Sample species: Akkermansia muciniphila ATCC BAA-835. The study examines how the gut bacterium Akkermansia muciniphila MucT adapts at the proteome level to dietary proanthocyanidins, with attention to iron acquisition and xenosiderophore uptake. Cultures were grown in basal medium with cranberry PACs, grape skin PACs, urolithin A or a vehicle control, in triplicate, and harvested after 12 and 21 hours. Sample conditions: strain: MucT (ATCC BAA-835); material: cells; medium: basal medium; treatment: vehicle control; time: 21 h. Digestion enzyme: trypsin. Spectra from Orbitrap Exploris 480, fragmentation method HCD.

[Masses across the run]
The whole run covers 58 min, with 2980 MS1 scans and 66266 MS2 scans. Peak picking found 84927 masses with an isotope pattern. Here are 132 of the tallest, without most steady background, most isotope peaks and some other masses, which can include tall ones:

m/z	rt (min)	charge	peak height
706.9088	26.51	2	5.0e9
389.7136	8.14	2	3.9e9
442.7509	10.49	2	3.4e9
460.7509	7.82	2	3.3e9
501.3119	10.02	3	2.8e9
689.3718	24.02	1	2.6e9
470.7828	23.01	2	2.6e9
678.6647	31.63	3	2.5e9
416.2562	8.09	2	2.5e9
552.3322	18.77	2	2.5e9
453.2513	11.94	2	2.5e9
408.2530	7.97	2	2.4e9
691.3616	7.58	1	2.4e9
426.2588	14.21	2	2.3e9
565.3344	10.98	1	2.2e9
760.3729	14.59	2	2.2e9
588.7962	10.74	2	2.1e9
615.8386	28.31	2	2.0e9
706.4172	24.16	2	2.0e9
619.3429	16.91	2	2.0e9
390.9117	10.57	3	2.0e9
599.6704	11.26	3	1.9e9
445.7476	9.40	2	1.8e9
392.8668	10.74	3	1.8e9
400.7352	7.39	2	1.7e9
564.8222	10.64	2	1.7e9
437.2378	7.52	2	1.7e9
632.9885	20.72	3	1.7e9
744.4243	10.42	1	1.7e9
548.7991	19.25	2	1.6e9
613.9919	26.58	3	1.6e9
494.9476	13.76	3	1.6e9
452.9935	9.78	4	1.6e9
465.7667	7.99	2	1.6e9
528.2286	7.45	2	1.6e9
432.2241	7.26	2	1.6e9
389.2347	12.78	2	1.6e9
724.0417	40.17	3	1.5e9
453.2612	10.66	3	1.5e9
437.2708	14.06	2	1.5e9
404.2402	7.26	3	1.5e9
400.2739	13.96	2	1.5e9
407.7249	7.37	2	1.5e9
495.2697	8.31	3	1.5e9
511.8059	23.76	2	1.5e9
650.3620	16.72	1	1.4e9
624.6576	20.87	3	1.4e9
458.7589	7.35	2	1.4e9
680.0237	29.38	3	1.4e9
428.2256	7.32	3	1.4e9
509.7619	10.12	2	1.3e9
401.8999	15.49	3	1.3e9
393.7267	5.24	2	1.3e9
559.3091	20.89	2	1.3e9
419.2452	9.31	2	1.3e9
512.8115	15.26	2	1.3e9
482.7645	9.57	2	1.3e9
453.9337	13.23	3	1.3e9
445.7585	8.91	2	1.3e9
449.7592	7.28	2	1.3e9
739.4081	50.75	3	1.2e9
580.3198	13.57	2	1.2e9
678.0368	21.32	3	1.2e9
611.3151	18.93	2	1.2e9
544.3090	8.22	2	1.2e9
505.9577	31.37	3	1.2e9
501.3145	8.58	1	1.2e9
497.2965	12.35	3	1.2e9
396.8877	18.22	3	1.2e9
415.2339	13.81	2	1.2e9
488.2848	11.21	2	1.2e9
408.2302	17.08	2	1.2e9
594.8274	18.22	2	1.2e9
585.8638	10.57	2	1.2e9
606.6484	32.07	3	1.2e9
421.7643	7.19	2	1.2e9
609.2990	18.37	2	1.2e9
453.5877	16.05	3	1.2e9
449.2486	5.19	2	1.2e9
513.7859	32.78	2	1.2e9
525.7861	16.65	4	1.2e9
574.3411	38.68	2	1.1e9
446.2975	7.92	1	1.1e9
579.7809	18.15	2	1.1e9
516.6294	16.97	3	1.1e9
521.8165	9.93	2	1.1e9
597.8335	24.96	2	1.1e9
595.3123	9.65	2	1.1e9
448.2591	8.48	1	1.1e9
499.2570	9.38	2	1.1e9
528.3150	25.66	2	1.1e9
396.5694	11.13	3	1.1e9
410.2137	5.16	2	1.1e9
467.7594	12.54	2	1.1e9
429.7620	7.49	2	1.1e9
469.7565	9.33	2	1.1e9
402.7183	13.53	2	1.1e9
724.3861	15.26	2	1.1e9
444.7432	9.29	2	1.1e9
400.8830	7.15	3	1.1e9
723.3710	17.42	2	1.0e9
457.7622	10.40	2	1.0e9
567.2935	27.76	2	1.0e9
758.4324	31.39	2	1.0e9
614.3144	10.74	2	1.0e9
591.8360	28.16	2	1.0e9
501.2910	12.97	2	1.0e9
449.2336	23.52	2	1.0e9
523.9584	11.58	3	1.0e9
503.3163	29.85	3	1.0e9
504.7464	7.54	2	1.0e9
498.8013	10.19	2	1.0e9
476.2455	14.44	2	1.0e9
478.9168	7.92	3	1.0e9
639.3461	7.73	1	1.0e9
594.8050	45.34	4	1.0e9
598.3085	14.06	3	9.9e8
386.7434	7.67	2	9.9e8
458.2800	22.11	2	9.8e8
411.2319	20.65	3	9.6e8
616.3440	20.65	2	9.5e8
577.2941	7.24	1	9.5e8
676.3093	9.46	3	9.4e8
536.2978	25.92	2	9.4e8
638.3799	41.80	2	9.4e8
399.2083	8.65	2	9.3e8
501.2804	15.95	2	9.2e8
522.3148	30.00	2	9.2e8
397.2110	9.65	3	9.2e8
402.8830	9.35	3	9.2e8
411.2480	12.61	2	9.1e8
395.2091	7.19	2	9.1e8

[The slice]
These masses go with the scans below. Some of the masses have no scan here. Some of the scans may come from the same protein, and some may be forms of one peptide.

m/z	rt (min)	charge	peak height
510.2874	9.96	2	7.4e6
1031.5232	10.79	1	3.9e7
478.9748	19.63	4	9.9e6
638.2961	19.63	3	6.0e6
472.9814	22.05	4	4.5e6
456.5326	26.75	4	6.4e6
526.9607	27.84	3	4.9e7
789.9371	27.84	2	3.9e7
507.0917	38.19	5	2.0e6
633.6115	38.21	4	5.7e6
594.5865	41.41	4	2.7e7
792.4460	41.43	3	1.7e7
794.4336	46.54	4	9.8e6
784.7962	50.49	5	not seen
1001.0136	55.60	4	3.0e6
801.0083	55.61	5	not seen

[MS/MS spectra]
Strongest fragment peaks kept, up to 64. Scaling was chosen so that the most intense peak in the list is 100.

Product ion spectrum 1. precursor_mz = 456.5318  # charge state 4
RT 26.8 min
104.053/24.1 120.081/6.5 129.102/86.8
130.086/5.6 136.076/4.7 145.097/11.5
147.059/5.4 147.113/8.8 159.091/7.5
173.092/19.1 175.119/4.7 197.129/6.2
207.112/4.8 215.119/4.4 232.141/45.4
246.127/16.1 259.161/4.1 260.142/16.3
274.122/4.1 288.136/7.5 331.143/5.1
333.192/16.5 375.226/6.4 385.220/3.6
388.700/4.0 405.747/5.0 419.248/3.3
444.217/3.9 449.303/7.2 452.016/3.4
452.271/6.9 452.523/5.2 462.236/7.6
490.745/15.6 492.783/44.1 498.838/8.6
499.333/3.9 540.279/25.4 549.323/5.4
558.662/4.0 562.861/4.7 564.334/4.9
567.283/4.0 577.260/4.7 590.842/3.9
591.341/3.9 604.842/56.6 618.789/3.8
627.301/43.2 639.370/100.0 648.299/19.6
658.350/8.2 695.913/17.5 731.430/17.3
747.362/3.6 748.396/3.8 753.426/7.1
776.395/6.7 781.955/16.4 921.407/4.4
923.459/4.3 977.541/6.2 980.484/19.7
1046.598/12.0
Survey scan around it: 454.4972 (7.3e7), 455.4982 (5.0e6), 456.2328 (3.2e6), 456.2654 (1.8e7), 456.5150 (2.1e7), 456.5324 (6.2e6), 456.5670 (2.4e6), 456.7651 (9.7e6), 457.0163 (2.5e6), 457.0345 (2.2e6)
Fragment assignments:
- y1, 175.119
- b3, 385.220
- y7++, 449.303
- precursor-NH3++++, 452.271
- precursor-NH3++++ isotope, 452.523
- y8++, 498.838
- y9++, 562.861
Ranking:
1) RLDKGEQVILLLNRR	fairly confident, 90%

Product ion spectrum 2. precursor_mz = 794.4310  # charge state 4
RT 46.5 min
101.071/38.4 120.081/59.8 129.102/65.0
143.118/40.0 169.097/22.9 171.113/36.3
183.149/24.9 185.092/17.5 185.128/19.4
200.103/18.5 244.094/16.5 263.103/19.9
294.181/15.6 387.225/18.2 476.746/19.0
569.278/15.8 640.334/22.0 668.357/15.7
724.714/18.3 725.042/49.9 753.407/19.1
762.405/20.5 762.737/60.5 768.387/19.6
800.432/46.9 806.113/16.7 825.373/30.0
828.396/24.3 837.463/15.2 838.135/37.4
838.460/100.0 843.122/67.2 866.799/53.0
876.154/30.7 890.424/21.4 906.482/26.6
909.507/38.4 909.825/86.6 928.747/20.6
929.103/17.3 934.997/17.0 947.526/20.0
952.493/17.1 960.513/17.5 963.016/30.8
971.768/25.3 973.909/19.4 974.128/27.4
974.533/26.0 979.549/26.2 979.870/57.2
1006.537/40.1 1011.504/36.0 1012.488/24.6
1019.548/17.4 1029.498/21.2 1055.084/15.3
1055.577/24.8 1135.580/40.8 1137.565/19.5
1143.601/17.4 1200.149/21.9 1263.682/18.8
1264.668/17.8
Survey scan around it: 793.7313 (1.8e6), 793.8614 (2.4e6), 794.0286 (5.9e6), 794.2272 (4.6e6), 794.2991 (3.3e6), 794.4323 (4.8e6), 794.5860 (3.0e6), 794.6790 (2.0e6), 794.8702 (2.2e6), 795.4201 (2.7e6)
Fragment assignments:
- immonium Q, 101.071
- immonium F, 120.081
- y1-H2O, 129.102
- b10++, 569.278
- b7, 825.373
- y15++, 906.482
- y16++, 963.016
- y17++, 1019.548
- y18++, 1055.084
- y18++ isotope, 1055.577
- b10, 1137.565
Ranking:
1) REPSPEELQALLQELEFRSMQAKLFGK	tentative, 60%

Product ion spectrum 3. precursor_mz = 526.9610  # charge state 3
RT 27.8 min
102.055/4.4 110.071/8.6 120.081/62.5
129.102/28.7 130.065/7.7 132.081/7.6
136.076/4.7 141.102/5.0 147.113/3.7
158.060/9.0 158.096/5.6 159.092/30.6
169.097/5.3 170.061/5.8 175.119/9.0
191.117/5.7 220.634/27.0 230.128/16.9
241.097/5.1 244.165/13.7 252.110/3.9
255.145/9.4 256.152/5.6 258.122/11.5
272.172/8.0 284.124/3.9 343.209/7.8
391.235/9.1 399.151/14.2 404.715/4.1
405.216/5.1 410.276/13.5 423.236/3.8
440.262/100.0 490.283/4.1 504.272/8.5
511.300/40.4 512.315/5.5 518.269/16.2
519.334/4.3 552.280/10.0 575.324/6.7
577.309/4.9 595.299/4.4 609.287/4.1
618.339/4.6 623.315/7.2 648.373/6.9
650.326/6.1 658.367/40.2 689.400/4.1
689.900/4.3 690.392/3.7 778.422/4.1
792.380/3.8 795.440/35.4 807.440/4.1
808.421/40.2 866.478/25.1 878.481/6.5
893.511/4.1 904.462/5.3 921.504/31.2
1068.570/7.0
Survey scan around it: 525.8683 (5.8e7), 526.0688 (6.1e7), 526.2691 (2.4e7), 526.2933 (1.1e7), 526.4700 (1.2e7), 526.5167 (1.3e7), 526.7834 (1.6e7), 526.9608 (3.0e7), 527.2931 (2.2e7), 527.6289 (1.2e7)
Fragment assignments:
- immonium F, 120.081
- internal AP-CO, 141.102
- internal AP, 169.097
- y1, 175.119
- y4++, 220.634
- y2-NH3, 255.145
- y5++, 256.152
- y2, 272.172
- internal PAD, 284.124
- y3, 343.209
- internal PADD, 399.151
- b8++, 404.715
- b4, 410.276
- y4-NH3, 423.236
- y4, 440.262
- y5, 511.300
- internal PLPADD, 609.287
- y6, 658.367
- b8, 808.421
- a9, 893.511
- b9, 921.504
- b10, 1068.570
Ranking:
1) KAPLPADDLFAPAPR	confident, 99%
Apparently also in the isolation window: WAFEKFPK (2+, m/z 526.78): y1 147.113, y2 244.165, b2 258.122, y3 391.235, y5 648.373, y6 795.440, y7 866.478

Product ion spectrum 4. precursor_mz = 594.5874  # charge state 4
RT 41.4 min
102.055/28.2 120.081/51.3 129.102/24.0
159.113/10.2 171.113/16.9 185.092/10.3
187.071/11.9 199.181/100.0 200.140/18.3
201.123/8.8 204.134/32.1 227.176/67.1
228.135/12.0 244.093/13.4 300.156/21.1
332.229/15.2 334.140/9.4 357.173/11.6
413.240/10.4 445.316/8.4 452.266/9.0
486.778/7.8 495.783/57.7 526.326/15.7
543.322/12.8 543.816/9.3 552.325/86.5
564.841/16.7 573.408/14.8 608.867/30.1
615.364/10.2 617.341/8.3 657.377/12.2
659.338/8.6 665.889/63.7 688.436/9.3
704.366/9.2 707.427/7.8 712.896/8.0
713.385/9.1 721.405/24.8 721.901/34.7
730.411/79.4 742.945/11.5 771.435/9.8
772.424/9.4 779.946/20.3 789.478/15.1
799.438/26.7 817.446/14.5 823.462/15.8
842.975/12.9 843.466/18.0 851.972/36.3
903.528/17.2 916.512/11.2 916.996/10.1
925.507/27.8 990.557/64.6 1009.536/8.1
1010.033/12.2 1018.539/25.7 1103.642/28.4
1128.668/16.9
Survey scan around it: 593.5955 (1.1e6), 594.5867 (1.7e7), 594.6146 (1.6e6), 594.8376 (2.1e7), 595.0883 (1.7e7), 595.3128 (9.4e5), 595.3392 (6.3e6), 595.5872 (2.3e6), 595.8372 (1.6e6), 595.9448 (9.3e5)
Fragment assignments:
- immonium E, 102.055
- immonium F, 120.081
- y1-H2O, 129.102
- internal IG, 171.113
- internal GE, 187.071
- a2, 199.181
- internal NL-CO, 200.140
- internal LS, 201.123
- y2, 204.134
- b2, 227.176
- internal NL, 228.135
- internal EN, 244.093
- internal IGE, 300.156
- y3, 332.229
- internal GEF, 334.140
- internal LIGE, 413.240
- y4, 445.316
- y8++, 452.266
- y9-H2O++, 486.778
- y9++, 495.783
- b5, 526.326
- y10-H2O++, 543.322
- y10-NH3++, 543.816
- y10++, 552.325
- y5, 573.408
- y11++, 608.867
- y17+++, 617.341
- y12-NH3++, 657.377
- y12++, 665.889
- y6, 688.436
- y13-H2O++, 721.405
- y13-NH3++, 721.901
- b7, 730.411
- y14-NH3++, 771.435
- y14++, 779.946
- y7, 789.478
- b8-H2O, 799.438
- b8, 817.446
- y15++, 823.462
- y16-H2O++, 842.975
- y16-NH3++, 843.466
- y16++, 851.972
- y8, 903.528
- b9, 916.512
- y17-NH3++, 916.996
- y17++, 925.507
- y9, 990.557
- y19-H2O++, 1009.536
- y19-NH3++, 1010.033
- y19++, 1018.539
- y10, 1103.642
Ranking:
1) LLIGEFGSVENLLSNTDKLKGK	confident, 99%

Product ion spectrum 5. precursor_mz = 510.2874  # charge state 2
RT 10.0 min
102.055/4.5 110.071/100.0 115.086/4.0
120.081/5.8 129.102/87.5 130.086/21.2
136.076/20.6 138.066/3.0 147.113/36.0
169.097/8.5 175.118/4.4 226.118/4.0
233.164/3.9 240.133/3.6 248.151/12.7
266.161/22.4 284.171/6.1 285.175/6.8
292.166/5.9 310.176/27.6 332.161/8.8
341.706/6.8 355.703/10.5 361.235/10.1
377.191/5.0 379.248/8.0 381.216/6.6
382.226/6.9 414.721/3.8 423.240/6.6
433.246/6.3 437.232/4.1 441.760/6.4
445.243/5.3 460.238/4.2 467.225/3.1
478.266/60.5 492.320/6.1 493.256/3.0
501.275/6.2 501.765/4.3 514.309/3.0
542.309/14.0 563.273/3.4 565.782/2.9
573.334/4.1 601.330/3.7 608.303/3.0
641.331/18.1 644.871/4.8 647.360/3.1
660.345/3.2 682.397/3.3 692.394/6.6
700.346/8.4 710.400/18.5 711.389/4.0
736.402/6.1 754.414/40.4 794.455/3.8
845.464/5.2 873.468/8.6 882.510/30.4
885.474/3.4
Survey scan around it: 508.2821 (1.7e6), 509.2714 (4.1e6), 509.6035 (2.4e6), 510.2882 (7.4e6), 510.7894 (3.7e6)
Fragment assignments:
- immonium H, 110.071
- y1-H2O, 129.102
- y1-NH3, 130.086
- immonium Y, 136.076
- y1, 147.113
- internal PA, 169.097
- b2-H2O, 248.151
- b2, 266.161
- y2-H2O, 292.166
- y2, 310.176
- internal YPA, 332.161
- b6++, 355.703
- b3-H2O, 361.235
- b3, 379.248
- y3, 381.216
- y7-NH3++, 433.246
- b7++, 437.232
- y7++, 441.760
- internal LYPA, 445.243
- y4, 478.266
- b4, 542.309
- y5, 641.331
- b6-H2O, 692.394
- b6, 710.400
- y6, 754.414
- a7, 845.464
- b7, 873.468
- y7, 882.510
Ranking:
1) HKLYPAYK	confident, 99%

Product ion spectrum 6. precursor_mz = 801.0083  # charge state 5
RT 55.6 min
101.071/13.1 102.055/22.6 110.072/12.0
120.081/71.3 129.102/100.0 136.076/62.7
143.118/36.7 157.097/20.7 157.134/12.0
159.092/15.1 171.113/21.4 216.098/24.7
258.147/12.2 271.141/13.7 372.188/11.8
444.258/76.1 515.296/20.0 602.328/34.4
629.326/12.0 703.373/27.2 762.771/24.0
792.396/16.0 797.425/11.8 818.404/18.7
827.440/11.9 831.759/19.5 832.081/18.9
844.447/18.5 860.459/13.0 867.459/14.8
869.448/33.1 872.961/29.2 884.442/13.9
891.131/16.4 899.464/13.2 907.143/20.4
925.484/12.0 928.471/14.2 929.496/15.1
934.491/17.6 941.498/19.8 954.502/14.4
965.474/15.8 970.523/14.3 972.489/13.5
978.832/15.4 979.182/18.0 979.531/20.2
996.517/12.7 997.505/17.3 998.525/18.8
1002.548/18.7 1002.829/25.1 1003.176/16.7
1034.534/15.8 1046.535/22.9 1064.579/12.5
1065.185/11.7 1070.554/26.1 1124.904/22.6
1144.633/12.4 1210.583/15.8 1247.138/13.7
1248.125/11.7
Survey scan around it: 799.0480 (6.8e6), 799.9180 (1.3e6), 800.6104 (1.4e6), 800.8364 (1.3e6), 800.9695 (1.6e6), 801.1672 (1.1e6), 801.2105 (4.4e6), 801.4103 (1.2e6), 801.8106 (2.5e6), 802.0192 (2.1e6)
Fragment assignments:
- immonium E, 102.055
- immonium H, 110.072
- immonium F, 120.081
- a2, 129.102
- immonium Y, 136.076
- internal AV-CO, 143.118
- b2, 157.097
- internal AV, 171.113
- internal NT, 216.098
- y5++, 258.147
- b3, 271.141
- b4, 372.188
- y4, 444.258
- y5, 515.296
- y6, 602.328
- b7, 629.326
- y7, 703.373
- b8, 792.396
- y8, 818.404
- y23+++, 831.759
- y24+++, 869.448
- y25+++, 907.143
- y9, 965.474
- y18++, 972.489
- y27+++, 978.832
- y30+++, 1070.554
- y31+++, 1124.904
- y23++, 1247.138
Ranking:
1) GVNTSAVYGFANTLLGILEHERPTHIAACFDTSAPTAR	fairly confident, 90%

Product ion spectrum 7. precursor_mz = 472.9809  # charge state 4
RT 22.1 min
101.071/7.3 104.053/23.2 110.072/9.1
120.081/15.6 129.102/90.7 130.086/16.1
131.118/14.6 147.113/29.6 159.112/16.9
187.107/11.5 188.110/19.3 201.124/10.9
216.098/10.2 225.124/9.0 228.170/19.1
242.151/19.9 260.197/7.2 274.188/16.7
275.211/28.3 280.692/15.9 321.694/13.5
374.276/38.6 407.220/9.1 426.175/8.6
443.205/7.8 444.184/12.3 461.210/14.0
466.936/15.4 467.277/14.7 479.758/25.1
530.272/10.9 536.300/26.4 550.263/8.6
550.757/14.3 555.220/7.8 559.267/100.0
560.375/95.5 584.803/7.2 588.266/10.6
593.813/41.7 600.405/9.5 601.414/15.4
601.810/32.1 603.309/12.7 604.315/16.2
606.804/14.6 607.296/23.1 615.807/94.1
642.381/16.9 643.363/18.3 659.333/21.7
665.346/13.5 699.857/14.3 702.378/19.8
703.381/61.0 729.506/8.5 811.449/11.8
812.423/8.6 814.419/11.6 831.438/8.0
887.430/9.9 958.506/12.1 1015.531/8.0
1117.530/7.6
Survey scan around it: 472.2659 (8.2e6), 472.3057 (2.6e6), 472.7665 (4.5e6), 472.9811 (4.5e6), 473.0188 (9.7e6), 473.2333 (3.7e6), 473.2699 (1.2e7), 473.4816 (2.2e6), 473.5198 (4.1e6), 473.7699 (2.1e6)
Fragment assignments:
- a1, 101.071
- immonium M, 104.053
- immonium H, 110.072
- immonium F, 120.081
- y1-H2O, 129.102
- y1-NH3, 130.086
- y1, 147.113
- y2, 260.197
- b5-H2O, 426.175
- b5, 444.184
- y7++, 479.758
- y8++, 536.300
- b6-NH3, 555.220
- y9-H2O++, 584.803
- y9++, 593.813
- y10++, 659.333
- y6, 811.449
- y7, 958.506
Ranking:
1) QNGSGQMDLFEERHLK	confident, 99%
Apparently also in the isolation window: NTKDEPRFELVSVVKK (4+, m/z 473.02): b2 216.098, y3 374.276, y5 560.375, b5 588.266, b9 1117.530

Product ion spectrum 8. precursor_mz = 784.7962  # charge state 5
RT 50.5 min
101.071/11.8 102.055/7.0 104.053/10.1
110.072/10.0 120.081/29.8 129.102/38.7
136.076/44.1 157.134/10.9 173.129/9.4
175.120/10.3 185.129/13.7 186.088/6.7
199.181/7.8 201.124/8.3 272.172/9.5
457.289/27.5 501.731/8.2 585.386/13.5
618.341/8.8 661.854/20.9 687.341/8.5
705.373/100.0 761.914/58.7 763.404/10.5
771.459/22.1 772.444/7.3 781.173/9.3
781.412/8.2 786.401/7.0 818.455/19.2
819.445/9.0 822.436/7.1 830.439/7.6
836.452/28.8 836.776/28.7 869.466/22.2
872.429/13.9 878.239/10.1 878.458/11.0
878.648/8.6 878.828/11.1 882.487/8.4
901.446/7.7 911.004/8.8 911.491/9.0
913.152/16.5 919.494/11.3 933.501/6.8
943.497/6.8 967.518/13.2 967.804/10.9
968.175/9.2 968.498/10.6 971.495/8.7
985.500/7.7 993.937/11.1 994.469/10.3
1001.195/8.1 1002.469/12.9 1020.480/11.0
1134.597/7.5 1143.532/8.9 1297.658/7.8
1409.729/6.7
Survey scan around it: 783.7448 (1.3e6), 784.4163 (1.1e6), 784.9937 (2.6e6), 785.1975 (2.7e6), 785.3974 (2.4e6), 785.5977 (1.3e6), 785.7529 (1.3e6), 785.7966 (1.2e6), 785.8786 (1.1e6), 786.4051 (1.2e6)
Fragment assignments:
- immonium Q, 101.071
- immonium E, 102.055
- immonium M, 104.053
- immonium F, 120.081
- immonium Y, 136.076
- a2, 157.134
- internal IS-CO, 173.129
- y1, 175.120
- b2, 185.129
- internal GQ, 186.088
- internal IS, 201.124
- y4, 457.289
- y5, 585.386
- y10++, 618.341
- y11++, 661.854
- y12++, 705.373
- y13++, 761.914
- y6, 771.459
- y14++, 818.455
- y22+++, 836.452
- y23+++, 869.466
- y15++, 882.487
- y16++, 911.004
- y24+++, 913.152
- b18++, 993.937
- y26+++, 1001.195
- b10-H2O, 1002.469
- b10, 1020.480
- y12, 1409.729
Ranking:
1) IADGTEGFQTYMVSQDKDLGQLISSTCFLWKPGKR	confident, 99%

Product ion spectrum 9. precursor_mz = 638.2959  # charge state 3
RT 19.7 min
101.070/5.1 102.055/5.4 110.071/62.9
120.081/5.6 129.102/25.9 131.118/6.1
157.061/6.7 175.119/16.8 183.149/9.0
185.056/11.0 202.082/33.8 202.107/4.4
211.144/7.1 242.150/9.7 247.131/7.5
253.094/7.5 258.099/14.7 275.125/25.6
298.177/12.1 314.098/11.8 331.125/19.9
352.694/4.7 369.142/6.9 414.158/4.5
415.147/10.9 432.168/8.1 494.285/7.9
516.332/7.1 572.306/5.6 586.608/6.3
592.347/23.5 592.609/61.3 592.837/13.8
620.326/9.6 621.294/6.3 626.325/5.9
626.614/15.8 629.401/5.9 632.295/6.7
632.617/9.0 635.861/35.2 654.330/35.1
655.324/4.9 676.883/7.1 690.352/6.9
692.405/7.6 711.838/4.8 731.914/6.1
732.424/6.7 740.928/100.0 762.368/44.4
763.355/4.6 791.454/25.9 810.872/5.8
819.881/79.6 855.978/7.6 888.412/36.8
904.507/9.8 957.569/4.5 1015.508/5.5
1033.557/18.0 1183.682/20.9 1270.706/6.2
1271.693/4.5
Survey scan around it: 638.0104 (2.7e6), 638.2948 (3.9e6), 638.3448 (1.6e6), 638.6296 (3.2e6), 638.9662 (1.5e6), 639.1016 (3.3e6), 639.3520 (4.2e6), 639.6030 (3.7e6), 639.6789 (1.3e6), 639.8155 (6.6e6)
Fragment assignments:
- immonium Q, 101.070
- immonium E, 102.055
- immonium H, 110.071
- immonium F, 120.081
- y1, 175.119
- a2, 247.131
- b2, 275.125
- y5++, 352.694
- y15+++, 592.609
- precursor-H2O+++, 632.295
- precursor-NH3+++, 632.617
- y11++, 654.330
- y12++, 711.838
- y13++, 762.368
- y14-H2O++, 810.872
- y14++, 819.881
- y15++, 888.412
- y8-NH3, 1015.508
Ranking:
1) HHDTDGFAAQELEMRR	fairly confident, 90%

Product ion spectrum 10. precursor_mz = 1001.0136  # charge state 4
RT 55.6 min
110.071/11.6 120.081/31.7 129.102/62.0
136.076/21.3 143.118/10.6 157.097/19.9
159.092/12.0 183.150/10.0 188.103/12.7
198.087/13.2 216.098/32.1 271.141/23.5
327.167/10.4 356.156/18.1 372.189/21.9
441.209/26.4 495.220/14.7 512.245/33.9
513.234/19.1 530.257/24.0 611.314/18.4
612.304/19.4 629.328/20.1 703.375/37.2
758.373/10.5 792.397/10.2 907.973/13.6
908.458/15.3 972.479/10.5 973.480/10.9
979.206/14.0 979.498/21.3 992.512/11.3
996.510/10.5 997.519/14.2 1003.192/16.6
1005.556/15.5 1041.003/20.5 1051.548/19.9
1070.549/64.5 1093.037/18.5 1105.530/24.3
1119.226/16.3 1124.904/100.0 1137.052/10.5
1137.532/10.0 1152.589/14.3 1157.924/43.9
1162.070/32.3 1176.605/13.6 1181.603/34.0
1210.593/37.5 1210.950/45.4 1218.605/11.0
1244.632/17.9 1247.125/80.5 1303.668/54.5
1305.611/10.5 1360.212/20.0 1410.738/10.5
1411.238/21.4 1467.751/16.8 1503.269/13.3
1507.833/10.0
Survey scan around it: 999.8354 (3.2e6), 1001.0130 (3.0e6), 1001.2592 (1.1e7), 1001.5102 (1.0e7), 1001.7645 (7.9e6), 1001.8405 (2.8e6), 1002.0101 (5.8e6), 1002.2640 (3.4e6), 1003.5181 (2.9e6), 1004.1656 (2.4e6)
Same neutral mass as scan 6, at another charge and at about the same time. Shared peaks include scan 6's b4, b7, b8, y7, y18++, y23++, y30+++ and y31+++.
Fragment assignments:
- immonium H, 110.071
- immonium F, 120.081
- a2, 129.102
- immonium Y, 136.076
- b2, 157.097
- internal NT-CO, 188.103
- internal NT-H2O, 198.087
- internal NT, 216.098
- b3, 271.141
- b4, 372.189
- b5-H2O, 441.209
- b6-H2O, 512.245
- b6-NH3, 513.234
- b6, 530.257
- b7-H2O, 611.314
- b7-NH3, 612.304
- b7, 629.328
- y7, 703.375
- b8, 792.397
- y18++, 972.479
- precursor-H2O++++, 996.510
- y19++, 1041.003
- y29+++, 1051.548
- y30+++, 1070.549
- y20++, 1105.530
- y31+++, 1124.904
- y32+++, 1157.924
- y21++, 1162.070
- y33+++, 1181.603
- y22++, 1218.605
- y23++, 1247.125
- y24++, 1303.668
- y25++, 1360.212
- y26++, 1410.738
- y26++ isotope, 1411.238
- y27++, 1467.751
- y28++, 1503.269
Ranking:
1) GVNTSAVYGFANTLLGILEHERPTHIAACFDTSAPTAR	fairly confident, 90%

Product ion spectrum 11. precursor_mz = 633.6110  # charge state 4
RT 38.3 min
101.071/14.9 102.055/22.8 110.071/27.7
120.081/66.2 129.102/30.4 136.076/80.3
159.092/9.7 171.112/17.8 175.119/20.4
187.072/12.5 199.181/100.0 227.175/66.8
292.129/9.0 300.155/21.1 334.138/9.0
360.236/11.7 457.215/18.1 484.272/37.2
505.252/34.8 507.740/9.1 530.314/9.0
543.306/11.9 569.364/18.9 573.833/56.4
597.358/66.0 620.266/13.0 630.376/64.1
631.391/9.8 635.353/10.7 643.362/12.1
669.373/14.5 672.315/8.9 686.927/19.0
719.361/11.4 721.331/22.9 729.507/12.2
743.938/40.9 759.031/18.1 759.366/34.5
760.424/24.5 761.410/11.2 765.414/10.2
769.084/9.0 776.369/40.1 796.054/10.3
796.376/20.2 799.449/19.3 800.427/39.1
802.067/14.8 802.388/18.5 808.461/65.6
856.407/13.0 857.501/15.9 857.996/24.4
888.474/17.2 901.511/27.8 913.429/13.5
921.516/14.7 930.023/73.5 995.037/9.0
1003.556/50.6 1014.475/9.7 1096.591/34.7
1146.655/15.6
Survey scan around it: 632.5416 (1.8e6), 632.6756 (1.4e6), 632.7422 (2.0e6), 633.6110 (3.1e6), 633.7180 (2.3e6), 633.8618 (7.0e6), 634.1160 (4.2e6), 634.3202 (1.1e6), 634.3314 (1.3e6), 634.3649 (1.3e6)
Relative to scan 4, the neutral mass is about 156.09 Da heavier. Recurring here: scan 4's b2. Shifted by that mass, divided by the ion's charge: scan 4's y2 to 360.236 (y3 here), y5 to 729.507 (y6 here), y8++ to 530.314 (y9++ here), y9 to 1146.655 (y10 here), y9++ to 573.833 (y10++ here).
Fragment assignments:
- immonium E, 102.055
- immonium F, 120.081
- internal IG, 171.112
- y1, 175.119
- internal GE, 187.072
- a2, 199.181
- b2, 227.175
- internal FGS, 292.129
- internal IGE, 300.155
- internal GEF, 334.138
- y3, 360.236
- y9++, 530.314
- y10++, 573.833
- y11++, 630.376
- y18+++, 669.373
- y6, 729.507
- y13++, 743.938
- y21+++, 769.084
- y14++, 808.461
- y15++, 857.996
- y16++, 901.511
- y17-NH3++, 921.516
- y17++, 930.023
- y18-NH3++, 995.037
- y18++, 1003.556
- y20++, 1096.591
- y10, 1146.655
Ranking:
1) LLIGEFGSVENLLSNTDKLKGKR	confident, 99%

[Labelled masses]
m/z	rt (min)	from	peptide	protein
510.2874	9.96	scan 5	HKLYPAYK	polA
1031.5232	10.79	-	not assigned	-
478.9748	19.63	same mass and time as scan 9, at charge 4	HHDTDGFAAQELEMRR	priA
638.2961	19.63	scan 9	HHDTDGFAAQELEMRR	priA
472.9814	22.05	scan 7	QNGSGQMDLFEERHLK	polA
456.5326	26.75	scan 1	RLDKGEQVILLLNRR	priA
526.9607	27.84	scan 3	KAPLPADDLFAPAPR	polA
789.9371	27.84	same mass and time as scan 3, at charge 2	KAPLPADDLFAPAPR	polA
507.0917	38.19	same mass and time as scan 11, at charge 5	LLIGEFGSVENLLSNTDKLKGKR	polA
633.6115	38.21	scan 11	LLIGEFGSVENLLSNTDKLKGKR	polA
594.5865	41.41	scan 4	LLIGEFGSVENLLSNTDKLKGK	polA
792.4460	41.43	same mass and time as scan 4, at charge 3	LLIGEFGSVENLLSNTDKLKGK	polA
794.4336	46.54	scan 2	REPSPEELQALLQELEFRSMQAKLFGK (uncertain)	polA, if the peptide is right
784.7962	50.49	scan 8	IADGTEGFQTYMVSQDKDLGQLISSTCFLWKPGKR	polA
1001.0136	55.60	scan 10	GVNTSAVYGFANTLLGILEHERPTHIAACFDTSAPTAR	polA
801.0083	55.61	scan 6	GVNTSAVYGFANTLLGILEHERPTHIAACFDTSAPTAR	polA

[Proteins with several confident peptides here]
- Scans 1 and 9: 2 peptides of Replication restart protein PriA (priA, B2ULA1). These scans cover residues 424-438 and 621-636 of its 738 residues.
- Scans 3, 4, 5, 6, 7, 8, 10 and 11: 7 peptides of DNA polymerase I (polA, B2UNN5). These scans cover residues 35-80, 126-160, 211-233, 302-316 and 334-349 of its 945 residues. Scan 2 may belong here too.